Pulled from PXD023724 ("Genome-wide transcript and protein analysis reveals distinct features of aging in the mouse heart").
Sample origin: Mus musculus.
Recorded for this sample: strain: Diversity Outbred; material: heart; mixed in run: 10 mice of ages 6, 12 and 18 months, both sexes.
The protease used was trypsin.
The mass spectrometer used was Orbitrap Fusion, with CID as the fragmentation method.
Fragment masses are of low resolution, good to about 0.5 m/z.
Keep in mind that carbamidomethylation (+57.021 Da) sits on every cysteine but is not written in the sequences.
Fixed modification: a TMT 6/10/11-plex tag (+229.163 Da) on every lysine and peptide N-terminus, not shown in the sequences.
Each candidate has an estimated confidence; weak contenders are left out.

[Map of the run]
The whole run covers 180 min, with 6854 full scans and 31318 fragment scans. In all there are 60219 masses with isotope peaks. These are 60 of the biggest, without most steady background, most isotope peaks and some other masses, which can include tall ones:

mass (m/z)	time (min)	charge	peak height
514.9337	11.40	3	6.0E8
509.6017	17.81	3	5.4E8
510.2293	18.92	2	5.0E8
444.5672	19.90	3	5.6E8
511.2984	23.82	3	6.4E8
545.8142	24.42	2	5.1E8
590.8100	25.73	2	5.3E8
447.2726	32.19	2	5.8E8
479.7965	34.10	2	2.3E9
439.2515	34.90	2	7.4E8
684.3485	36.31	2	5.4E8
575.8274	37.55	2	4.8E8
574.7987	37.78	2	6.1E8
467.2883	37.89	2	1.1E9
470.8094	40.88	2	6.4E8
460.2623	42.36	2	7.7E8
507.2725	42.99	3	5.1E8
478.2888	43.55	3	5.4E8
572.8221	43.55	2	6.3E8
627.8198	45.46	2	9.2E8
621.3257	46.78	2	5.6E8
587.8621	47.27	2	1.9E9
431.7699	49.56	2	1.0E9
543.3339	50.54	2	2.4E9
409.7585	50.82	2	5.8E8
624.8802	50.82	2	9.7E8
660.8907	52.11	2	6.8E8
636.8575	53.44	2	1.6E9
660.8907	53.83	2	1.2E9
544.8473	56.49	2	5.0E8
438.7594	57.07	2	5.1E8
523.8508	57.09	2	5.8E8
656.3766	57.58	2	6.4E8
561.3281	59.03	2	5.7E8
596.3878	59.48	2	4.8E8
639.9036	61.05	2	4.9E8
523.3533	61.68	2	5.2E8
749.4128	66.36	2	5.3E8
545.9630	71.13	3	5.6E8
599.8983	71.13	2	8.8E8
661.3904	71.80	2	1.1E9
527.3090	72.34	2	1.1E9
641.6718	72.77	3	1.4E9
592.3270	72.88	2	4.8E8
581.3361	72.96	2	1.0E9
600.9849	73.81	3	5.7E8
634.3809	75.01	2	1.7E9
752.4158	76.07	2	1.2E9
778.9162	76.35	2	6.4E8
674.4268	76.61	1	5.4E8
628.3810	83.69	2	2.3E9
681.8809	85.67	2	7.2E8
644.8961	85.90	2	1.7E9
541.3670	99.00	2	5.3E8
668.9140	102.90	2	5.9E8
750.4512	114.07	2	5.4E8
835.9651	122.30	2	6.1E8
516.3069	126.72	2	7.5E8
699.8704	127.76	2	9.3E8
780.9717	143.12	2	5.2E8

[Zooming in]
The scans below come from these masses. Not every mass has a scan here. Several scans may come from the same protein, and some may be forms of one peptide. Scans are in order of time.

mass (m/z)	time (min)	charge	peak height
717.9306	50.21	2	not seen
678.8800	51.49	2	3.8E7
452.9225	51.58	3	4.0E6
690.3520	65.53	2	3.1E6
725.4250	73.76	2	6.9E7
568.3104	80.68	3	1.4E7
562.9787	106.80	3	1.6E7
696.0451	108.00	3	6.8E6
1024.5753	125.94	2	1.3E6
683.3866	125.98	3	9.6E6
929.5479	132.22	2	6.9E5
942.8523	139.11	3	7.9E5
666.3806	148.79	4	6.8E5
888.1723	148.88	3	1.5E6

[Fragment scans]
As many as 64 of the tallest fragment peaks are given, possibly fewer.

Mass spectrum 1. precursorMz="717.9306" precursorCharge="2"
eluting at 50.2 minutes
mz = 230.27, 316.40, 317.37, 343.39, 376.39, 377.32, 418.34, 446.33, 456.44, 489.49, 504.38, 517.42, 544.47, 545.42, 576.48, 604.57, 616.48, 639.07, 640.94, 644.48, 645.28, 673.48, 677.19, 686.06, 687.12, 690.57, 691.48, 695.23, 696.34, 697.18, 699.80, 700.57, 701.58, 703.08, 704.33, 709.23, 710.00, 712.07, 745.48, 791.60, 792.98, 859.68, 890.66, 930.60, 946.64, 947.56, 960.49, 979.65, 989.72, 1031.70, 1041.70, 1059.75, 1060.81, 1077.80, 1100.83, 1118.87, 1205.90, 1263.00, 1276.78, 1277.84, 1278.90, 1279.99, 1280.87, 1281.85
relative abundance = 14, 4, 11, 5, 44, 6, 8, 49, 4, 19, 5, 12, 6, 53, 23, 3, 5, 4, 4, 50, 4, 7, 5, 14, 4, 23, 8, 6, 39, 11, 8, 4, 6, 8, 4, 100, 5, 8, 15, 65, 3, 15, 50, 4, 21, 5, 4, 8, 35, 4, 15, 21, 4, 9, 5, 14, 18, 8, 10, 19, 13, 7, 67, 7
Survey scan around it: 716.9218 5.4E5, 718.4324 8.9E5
Top hit: SEVVTNSLK
Match probability: 0.99
Competing matches: none
Explained peaks: 317.37 -> b1, 376.39 -> y1, 377.32 -> y1 isotope, 418.34 -> a2, 446.33 -> b2, 489.49 -> y2, 517.42 -> a3, 545.42 -> b3, 576.48 -> y3, 616.48 -> a4, 644.48 -> b4, 673.48 -> y4-NH3, 690.57 -> y4, 691.48 -> y4 isotope, 709.23 -> precursor-H2O++, 745.48 -> b5, 791.60 -> y5, 859.68 -> b6, 890.66 -> y6, 946.64 -> b7, 947.56 -> b7 isotope, 989.72 -> y7, 1031.70 -> a8, 1041.70 -> b8-H2O, 1059.75 -> b8, 1060.81 -> b8 isotope, 1100.83 -> y8-H2O, 1118.87 -> y8

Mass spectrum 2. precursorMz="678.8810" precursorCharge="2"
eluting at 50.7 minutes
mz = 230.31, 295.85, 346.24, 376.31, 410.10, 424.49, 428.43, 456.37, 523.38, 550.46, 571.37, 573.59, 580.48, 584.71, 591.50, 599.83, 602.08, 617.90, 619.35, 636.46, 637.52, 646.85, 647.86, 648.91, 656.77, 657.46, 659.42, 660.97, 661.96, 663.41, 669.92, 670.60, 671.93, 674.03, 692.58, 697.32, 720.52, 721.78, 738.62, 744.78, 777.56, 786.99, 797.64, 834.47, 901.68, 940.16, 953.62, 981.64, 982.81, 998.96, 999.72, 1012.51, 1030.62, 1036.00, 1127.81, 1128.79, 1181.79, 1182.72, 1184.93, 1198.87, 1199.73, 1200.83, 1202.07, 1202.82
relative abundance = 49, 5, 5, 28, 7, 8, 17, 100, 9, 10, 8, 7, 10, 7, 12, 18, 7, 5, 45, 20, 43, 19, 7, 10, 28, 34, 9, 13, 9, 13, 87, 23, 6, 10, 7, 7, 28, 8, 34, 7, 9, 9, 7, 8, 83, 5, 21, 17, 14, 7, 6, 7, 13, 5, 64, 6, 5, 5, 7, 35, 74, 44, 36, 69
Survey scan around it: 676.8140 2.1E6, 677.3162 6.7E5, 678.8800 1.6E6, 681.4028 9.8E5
Top hit: PEYTGGFK
Match probability: 0.99
Competing matches: none
Explained peaks: 376.31 -> y1, 428.43 -> a2, 456.37 -> b2, 523.38 -> y2, 580.48 -> y3, 591.50 -> a3, 619.35 -> b3, 637.52 -> y4, 669.92 -> precursor-H2O++, 692.58 -> a4, 720.52 -> b4, 738.62 -> y5, 777.56 -> b5, 834.47 -> b6, 901.68 -> y6, 953.62 -> a7, 981.64 -> b7, 1030.62 -> y7

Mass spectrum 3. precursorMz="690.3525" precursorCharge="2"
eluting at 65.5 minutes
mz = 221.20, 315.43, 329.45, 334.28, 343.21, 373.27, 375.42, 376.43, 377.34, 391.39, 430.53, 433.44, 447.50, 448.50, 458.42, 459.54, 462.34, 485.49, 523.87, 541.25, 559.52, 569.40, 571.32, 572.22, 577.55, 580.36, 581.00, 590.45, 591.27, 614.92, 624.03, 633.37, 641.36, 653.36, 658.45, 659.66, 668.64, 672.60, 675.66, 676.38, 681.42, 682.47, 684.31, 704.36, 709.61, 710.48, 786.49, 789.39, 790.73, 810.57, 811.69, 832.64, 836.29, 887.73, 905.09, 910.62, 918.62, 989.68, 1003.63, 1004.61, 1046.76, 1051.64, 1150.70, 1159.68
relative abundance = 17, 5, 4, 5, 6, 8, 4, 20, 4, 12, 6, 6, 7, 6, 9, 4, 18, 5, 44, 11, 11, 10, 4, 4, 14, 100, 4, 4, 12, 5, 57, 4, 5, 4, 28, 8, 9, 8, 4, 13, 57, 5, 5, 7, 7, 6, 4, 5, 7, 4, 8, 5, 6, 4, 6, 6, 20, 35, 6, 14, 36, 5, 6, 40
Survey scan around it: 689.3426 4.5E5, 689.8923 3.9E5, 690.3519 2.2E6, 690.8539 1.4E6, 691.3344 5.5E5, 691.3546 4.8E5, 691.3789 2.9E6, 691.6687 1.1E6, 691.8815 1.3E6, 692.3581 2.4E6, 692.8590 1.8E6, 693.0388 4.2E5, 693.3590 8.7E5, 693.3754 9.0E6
Top hit: VFAENQAGLSD
Match probability: 0.99
Competing matches: none
Explained peaks: 221.20 -> y2, 329.45 -> b1, 334.28 -> y3, 373.27 -> y4-H2O, 391.39 -> y4, 458.42 -> b2-H2O, 462.34 -> y5, 590.45 -> y6, 658.45 -> b4-H2O, 676.38 -> b4, 681.42 -> precursor-H2O++, 704.36 -> y7, 790.73 -> b5, 918.62 -> b6, 989.68 -> b7, 1046.76 -> b8, 1051.64 -> y10, 1159.68 -> b9

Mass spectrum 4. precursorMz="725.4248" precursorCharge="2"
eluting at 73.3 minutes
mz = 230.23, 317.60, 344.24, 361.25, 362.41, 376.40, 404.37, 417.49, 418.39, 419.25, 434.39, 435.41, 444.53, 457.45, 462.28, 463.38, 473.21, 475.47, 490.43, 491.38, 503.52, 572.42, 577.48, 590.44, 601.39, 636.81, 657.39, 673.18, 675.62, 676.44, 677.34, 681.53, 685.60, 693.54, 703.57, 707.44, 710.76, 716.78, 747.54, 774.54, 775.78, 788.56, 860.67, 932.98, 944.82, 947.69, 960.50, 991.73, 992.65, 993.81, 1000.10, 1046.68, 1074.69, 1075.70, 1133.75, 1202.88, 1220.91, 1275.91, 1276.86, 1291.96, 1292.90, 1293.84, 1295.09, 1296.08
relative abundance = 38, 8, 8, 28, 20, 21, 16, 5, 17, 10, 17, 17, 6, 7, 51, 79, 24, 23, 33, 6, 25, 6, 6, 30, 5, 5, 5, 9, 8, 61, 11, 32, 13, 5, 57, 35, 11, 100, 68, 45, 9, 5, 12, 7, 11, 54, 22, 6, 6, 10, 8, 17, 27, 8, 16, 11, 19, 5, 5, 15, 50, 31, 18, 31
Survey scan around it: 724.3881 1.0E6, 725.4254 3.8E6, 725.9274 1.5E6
Top hit: SSVSLAWNK
Match probability: 0.99
Competing matches: none
Explained peaks: 376.40 -> y1, 404.37 -> b2, 475.47 -> a3, 490.43 -> y2, 491.38 -> y2 isotope, 503.52 -> b3, 572.42 -> b4-H2O, 590.44 -> b4, 675.62 -> a5, 676.44 -> y3, 677.34 -> y3 isotope, 685.60 -> b5-H2O, 703.57 -> b5, 716.78 -> precursor-H2O++, 747.54 -> y4, 774.54 -> b6, 860.67 -> y5, 947.69 -> y6, 960.50 -> b7, 1046.68 -> y7, 1074.69 -> b8, 1075.70 -> b8 isotope, 1133.75 -> y8

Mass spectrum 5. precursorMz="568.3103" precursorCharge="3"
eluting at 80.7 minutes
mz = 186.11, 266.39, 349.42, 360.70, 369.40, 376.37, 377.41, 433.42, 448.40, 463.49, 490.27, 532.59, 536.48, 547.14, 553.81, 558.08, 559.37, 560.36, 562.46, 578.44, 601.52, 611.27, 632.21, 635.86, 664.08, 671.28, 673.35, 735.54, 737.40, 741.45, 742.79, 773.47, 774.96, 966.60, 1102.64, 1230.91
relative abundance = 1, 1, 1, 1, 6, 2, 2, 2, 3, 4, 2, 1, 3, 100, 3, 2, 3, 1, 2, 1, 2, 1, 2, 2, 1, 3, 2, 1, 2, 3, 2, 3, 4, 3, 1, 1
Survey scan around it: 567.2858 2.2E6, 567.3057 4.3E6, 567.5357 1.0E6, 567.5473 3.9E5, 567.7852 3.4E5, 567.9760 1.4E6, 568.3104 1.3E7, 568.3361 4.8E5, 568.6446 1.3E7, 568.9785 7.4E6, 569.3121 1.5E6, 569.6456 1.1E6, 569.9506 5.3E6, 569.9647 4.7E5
Top hit: no confident match

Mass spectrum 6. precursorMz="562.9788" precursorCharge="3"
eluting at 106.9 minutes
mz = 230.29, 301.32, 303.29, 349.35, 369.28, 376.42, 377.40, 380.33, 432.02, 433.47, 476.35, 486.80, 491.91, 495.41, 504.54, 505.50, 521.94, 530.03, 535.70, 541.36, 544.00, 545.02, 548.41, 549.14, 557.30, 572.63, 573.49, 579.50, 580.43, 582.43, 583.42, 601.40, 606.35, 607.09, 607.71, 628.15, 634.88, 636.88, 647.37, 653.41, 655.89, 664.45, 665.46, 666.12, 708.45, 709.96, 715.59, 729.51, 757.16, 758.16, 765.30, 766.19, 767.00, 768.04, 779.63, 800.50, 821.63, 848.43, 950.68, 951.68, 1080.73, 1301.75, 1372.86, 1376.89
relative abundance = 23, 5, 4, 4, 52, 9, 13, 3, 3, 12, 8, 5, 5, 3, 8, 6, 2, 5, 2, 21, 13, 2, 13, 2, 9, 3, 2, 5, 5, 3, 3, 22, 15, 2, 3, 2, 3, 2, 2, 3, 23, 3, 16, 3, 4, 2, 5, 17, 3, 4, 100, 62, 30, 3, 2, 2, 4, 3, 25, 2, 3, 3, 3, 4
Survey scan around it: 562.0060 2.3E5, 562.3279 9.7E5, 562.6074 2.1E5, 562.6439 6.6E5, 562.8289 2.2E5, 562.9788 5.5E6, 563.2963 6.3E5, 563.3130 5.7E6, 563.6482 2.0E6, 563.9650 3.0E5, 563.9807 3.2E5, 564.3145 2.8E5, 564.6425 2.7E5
Top hit: FVMTIENPAGK with a sodium ion in place of a proton (+21.982 Da) (unlocalised)
Match probability: 0.90
Competing matches: none
Explained peaks: 301.32 -> y4++, 376.42 -> y1, 377.40 -> b1, 433.47 -> y2, 476.35 -> b2, 504.54 -> y3, 544.00 -> b7++, 557.30 -> precursor-H2O+++, 579.50 -> a3, 601.40 -> y4, 606.35 -> y9++, 628.15 -> b9++, 655.89 -> y10++, 708.45 -> b4, 715.59 -> y5, 821.63 -> b5, 1080.73 -> y8

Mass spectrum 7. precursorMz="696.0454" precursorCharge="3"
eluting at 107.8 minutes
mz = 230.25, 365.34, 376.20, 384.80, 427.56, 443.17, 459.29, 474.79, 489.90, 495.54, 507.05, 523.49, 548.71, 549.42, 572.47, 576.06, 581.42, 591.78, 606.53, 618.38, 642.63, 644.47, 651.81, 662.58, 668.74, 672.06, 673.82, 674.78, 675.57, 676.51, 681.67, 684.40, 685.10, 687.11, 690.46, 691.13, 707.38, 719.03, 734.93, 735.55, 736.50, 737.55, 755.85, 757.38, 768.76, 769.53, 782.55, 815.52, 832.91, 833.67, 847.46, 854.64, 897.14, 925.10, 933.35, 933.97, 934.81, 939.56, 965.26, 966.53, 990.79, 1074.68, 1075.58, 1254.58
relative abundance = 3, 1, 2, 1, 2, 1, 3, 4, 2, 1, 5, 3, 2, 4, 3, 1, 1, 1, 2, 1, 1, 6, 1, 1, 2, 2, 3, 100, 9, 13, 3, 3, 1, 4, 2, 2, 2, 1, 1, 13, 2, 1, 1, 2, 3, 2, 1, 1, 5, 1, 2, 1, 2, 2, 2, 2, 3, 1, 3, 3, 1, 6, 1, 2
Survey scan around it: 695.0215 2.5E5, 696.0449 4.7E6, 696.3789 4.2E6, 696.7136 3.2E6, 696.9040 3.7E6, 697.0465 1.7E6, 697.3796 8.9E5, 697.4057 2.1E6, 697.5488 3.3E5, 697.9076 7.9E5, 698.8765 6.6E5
Top hit: not identified

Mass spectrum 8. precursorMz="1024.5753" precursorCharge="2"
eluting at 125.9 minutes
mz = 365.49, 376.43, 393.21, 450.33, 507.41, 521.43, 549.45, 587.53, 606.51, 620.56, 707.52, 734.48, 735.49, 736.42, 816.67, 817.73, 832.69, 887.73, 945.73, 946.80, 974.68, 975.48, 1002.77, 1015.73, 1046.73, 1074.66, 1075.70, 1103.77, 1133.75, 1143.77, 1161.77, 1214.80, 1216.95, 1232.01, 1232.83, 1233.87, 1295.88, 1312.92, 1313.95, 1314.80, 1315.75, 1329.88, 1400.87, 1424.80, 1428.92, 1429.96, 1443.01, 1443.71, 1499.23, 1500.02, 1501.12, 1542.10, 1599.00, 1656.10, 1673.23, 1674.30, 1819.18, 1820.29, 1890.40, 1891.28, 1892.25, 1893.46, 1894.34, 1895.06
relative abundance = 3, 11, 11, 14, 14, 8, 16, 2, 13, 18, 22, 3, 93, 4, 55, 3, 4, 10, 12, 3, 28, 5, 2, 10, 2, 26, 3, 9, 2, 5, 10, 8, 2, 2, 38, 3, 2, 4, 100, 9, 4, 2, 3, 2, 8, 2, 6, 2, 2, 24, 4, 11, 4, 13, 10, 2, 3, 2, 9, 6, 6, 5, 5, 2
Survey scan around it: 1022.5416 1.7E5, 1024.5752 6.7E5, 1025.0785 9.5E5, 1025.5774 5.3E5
Top hit: YGVGEPLESAPVLMK
Match probability: 0.99
Competing matches: none
Explained peaks: 365.49 -> a1, 376.43 -> y1, 393.21 -> b1, 450.33 -> b2, 507.41 -> y2, 521.43 -> a3, 549.45 -> b3, 606.51 -> b4, 620.56 -> y3, 707.52 -> a5, 735.49 -> b5, 736.42 -> b5 isotope, 816.67 -> y5, 817.73 -> y5 isotope, 832.69 -> b6, 887.73 -> y6, 945.73 -> b7, 946.80 -> b7 isotope, 974.68 -> y7, 975.48 -> y7 isotope, 1015.73 -> precursor-H2O++, 1046.73 -> a8, 1074.66 -> b8, 1075.70 -> b8 isotope, 1103.77 -> y8, 1133.75 -> a9, 1143.77 -> b9-H2O, 1161.77 -> b9, 1214.80 -> b10-H2O, 1216.95 -> y9, 1232.83 -> b10, 1233.87 -> b10 isotope, 1295.88 -> y10-H2O, 1313.95 -> y10, 1314.80 -> y10 isotope, 1329.88 -> b11, 1400.87 -> a12, 1428.92 -> b12, 1429.96 -> b12 isotope, 1443.01 -> y11, 1500.02 -> y12, 1501.12 -> y12 isotope, 1542.10 -> b13, 1599.00 -> y13, 1656.10 -> y14, 1673.23 -> b14, 1674.30 -> b14 isotope

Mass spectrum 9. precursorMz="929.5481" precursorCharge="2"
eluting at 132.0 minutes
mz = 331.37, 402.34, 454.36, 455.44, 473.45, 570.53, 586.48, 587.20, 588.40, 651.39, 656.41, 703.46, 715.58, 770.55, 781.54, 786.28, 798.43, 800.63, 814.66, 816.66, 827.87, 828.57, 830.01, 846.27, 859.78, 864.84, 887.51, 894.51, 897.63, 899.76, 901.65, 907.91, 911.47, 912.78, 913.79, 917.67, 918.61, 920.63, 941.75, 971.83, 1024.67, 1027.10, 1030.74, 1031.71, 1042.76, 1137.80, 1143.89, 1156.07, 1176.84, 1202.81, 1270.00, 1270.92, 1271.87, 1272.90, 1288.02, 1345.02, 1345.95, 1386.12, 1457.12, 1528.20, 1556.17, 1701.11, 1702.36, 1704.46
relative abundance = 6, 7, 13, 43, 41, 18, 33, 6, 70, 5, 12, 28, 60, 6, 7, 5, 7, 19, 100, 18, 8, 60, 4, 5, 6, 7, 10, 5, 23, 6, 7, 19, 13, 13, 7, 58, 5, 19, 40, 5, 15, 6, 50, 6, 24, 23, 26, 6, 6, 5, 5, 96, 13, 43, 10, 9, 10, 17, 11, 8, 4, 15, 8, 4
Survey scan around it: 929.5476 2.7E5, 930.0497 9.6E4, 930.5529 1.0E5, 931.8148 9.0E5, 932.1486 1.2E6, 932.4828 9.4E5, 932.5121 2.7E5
Top hit: TAAIEIITLDKPD
Match probability: 0.99
Competing matches: none
Explained peaks: 331.37 -> b1, 402.34 -> b2, 455.44 -> b3-H2O, 473.45 -> b3, 570.53 -> y3-H2O, 586.48 -> b4, 588.40 -> y3, 703.46 -> y4, 715.58 -> b5, 800.63 -> a6, 814.66 -> b11++, 816.66 -> y5, 828.57 -> b6, 899.76 -> y6-H2O, 917.67 -> y6, 918.61 -> y6 isotope, 920.63 -> precursor-H2O++, 941.75 -> b7, 1024.67 -> b8-H2O, 1030.74 -> y7, 1031.71 -> y7 isotope, 1042.76 -> b8, 1137.80 -> b9-H2O, 1143.89 -> y8, 1270.92 -> b10, 1271.87 -> b10 isotope, 1272.90 -> y9, 1386.12 -> y10, 1457.12 -> y11

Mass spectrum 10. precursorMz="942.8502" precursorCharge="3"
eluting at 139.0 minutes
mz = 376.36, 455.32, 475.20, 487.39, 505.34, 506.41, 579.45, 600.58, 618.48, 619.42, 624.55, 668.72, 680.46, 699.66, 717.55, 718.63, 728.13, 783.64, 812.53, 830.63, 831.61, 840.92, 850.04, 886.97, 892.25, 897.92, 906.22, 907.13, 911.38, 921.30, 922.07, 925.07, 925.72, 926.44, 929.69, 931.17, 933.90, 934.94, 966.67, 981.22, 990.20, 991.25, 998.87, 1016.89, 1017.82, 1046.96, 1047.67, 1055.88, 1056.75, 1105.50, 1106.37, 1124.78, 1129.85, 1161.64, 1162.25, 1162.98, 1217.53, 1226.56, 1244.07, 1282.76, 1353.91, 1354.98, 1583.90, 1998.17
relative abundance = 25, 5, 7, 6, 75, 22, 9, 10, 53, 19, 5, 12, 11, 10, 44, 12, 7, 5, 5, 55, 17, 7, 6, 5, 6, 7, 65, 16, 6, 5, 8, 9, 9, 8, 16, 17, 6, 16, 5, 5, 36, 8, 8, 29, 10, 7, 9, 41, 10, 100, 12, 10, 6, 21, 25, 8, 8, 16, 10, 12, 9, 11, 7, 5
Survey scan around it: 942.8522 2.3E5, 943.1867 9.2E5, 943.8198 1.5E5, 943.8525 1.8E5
Top hit: YSVTATNSAGTATENLSVIVLEK
Match probability: 0.99
Competing matches: none
Explained peaks: 376.36 -> y1, 487.39 -> y2-H2O, 505.34 -> y2, 506.41 -> y2 isotope, 579.45 -> b3, 618.48 -> y3, 619.42 -> y3 isotope, 680.46 -> b4, 717.55 -> y4, 718.63 -> y4 isotope, 728.13 -> b13++, 783.64 -> b14-H2O++, 812.53 -> y5-H2O, 830.63 -> y5, 831.61 -> y5 isotope, 906.22 -> b16++, 922.07 -> y16-H2O++, 929.69 -> y6, 931.17 -> y16++, 966.67 -> b7, 990.20 -> b18-H2O++, 1016.89 -> y7, 1017.82 -> y7 isotope, 1055.88 -> b19++, 1105.50 -> b20++, 1124.78 -> y20++ or b9, 1129.85 -> y8, 1161.64 -> b21++, 1226.56 -> b22++, 1282.76 -> b11, 1354.98 -> y10-H2O, 1583.90 -> b14

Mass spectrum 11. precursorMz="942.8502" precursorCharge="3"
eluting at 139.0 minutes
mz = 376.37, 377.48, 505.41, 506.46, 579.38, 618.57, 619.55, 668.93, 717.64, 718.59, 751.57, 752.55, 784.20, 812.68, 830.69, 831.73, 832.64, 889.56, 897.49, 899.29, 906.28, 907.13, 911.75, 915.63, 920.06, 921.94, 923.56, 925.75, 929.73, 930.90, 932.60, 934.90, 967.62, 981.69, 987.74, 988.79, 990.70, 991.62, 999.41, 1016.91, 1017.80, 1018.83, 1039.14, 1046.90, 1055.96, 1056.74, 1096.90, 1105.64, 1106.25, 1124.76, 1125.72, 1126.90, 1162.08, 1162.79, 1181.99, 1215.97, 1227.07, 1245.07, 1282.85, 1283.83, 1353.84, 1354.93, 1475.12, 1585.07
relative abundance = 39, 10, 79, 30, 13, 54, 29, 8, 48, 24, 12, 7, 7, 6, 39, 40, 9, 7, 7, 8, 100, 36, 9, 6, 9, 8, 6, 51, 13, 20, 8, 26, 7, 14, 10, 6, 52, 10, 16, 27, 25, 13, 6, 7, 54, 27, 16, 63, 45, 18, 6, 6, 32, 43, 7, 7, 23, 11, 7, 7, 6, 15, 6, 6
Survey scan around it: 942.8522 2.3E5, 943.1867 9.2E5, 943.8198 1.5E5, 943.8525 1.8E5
The same precursor as scan 10 and at about the same time. Shared peaks include scan 10's b21++, y1, y2, y3, y4, y5, y6 and y7.
Top hit: YSVTATNSAGTATENLSVIVLEK
Match probability: 0.99
Competing matches: none
Explained peaks: 376.37 -> y1, 377.48 -> y1 isotope, 505.41 -> y2, 506.46 -> y2 isotope, 579.38 -> b3, 618.57 -> y3, 619.55 -> y3 isotope, 717.64 -> y4, 718.59 -> y4 isotope, 751.57 -> b5, 752.55 -> b5 isotope, 812.68 -> y5-H2O, 830.69 -> y5, 906.28 -> b16++, 911.75 -> y6-H2O, 929.73 -> y6, 999.41 -> b18++, 1016.91 -> y7, 1046.90 -> b19-H2O++, 1055.96 -> b19++, 1124.76 -> b9 or y20++, 1162.08 -> b21++, 1282.85 -> b11, 1283.83 -> b11 isotope, 1353.84 -> b12, 1354.93 -> y10-H2O

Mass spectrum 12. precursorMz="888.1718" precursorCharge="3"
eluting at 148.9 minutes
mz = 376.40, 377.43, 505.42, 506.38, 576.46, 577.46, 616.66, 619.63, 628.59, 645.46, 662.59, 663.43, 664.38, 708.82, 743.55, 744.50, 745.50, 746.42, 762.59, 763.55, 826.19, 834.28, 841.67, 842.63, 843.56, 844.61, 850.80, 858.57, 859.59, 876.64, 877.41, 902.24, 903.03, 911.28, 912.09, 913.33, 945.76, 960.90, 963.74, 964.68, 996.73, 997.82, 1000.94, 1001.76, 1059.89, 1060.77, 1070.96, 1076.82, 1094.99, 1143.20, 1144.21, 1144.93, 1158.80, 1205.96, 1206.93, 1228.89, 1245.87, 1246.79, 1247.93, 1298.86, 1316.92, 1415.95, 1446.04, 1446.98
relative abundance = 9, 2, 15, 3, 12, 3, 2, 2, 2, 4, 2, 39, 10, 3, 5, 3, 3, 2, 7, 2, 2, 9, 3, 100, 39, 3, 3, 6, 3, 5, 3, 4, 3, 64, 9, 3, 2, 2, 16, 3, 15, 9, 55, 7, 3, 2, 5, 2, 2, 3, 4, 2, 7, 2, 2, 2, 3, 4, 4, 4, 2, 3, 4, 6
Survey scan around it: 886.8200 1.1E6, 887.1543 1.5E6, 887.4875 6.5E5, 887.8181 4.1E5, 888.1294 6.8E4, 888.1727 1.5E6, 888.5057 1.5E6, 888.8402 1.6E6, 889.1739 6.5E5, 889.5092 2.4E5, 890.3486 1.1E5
Top hit: VSVLDVPGPPGPIEISNVSAEK
Match probability: 0.99
Competing matches: none
Explained peaks: 376.40 -> y1, 377.43 -> y1 isotope, 505.42 -> y2, 506.38 -> y2 isotope, 576.46 -> y3, 577.46 -> y3 isotope, 628.59 -> b4, 645.46 -> y4-H2O, 663.43 -> y4, 664.38 -> y4 isotope, 743.55 -> b5, 745.50 -> y5-NH3, 746.42 -> y5-NH3 isotope, 762.59 -> y5, 763.55 -> y5 isotope, 834.28 -> y14++, 841.67 -> b15-H2O++, 842.63 -> b6, 843.56 -> b6 isotope, 850.80 -> b15++, 858.57 -> y6-H2O, 876.64 -> y6, 911.28 -> y16++, 963.74 -> y7, 964.68 -> y7 isotope, 996.73 -> b8, 997.82 -> b8 isotope, 1000.94 -> b18++, 1076.82 -> y8, 1144.21 -> b21++, 1247.93 -> b11, 1415.95 -> y11

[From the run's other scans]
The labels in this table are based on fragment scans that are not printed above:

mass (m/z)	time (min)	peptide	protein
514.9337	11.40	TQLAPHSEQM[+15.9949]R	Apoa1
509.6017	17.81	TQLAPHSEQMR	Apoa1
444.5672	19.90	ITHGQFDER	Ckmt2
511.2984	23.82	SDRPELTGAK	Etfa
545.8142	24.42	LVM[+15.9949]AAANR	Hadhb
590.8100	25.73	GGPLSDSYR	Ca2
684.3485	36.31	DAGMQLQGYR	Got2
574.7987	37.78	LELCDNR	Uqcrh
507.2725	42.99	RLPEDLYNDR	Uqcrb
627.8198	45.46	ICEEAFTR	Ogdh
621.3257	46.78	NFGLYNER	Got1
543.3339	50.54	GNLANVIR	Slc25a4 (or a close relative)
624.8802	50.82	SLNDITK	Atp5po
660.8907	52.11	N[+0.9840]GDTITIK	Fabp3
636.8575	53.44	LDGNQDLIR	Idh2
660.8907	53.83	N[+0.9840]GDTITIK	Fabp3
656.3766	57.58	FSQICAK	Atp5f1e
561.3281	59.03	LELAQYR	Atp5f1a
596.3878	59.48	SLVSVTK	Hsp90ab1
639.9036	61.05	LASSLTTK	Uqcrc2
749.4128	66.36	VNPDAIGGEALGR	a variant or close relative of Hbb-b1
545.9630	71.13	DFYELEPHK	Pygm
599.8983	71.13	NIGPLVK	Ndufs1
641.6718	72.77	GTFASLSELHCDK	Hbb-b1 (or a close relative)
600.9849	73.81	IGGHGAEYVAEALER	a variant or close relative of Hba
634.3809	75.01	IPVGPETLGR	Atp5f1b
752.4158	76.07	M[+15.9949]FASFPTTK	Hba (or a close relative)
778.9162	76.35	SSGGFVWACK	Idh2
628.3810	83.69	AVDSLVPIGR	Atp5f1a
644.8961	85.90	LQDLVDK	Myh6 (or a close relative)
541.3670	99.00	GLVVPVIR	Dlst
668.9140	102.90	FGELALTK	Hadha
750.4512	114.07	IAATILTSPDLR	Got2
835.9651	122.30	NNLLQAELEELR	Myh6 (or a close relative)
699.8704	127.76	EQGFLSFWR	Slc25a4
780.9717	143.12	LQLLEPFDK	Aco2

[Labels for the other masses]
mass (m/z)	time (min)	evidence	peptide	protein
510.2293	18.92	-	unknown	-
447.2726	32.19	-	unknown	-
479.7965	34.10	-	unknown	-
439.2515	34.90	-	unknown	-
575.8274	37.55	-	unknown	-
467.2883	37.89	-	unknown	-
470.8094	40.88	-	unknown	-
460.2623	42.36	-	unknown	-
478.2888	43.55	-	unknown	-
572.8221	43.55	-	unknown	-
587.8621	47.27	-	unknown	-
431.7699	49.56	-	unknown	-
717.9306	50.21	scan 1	SEVVTNSLK	Ttn
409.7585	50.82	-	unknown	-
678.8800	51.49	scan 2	PEYTGGFK	Ttn
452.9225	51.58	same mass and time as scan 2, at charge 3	PEYTGGFK	Ttn
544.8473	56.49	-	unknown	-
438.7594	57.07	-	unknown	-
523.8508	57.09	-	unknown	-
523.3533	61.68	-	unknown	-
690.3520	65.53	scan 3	VFAENQAGLSD	Ttn
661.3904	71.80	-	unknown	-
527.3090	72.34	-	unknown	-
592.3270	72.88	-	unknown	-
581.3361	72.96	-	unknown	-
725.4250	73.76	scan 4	SSVSLAWNK	Ttn
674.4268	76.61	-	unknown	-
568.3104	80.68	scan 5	unknown	-
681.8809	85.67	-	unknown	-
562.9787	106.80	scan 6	FVMTIENPAGK + a sodium ion in place of a proton (+21.982 Da) (site open)	Ttn
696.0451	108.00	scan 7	unknown	-
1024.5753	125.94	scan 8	YGVGEPLESAPVLMK	Ttn
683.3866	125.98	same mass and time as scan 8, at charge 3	YGVGEPLESAPVLMK	Ttn
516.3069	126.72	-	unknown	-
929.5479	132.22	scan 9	TAAIEIITLDKPD	Ttn
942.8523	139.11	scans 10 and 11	YSVTATNSAGTATENLSVIVLEK	Ttn
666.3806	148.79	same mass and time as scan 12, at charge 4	VSVLDVPGPPGPIEISNVSAEK	Ttn
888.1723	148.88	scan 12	VSVLDVPGPPGPIEISNVSAEK	Ttn

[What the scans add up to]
- Scans 1, 2, 3, 4, 6, 8, 9, 10, 11 and 12: 9 peptides of Titin (Ttn, A2ASS6). These scans cover residues 22256-22277, 22634-22644, 23169-23176, 25101-25113, 25560-25568, 25588-25602, 26171-26193, 26806-26814 and 28236-28246 of its 35213 residues.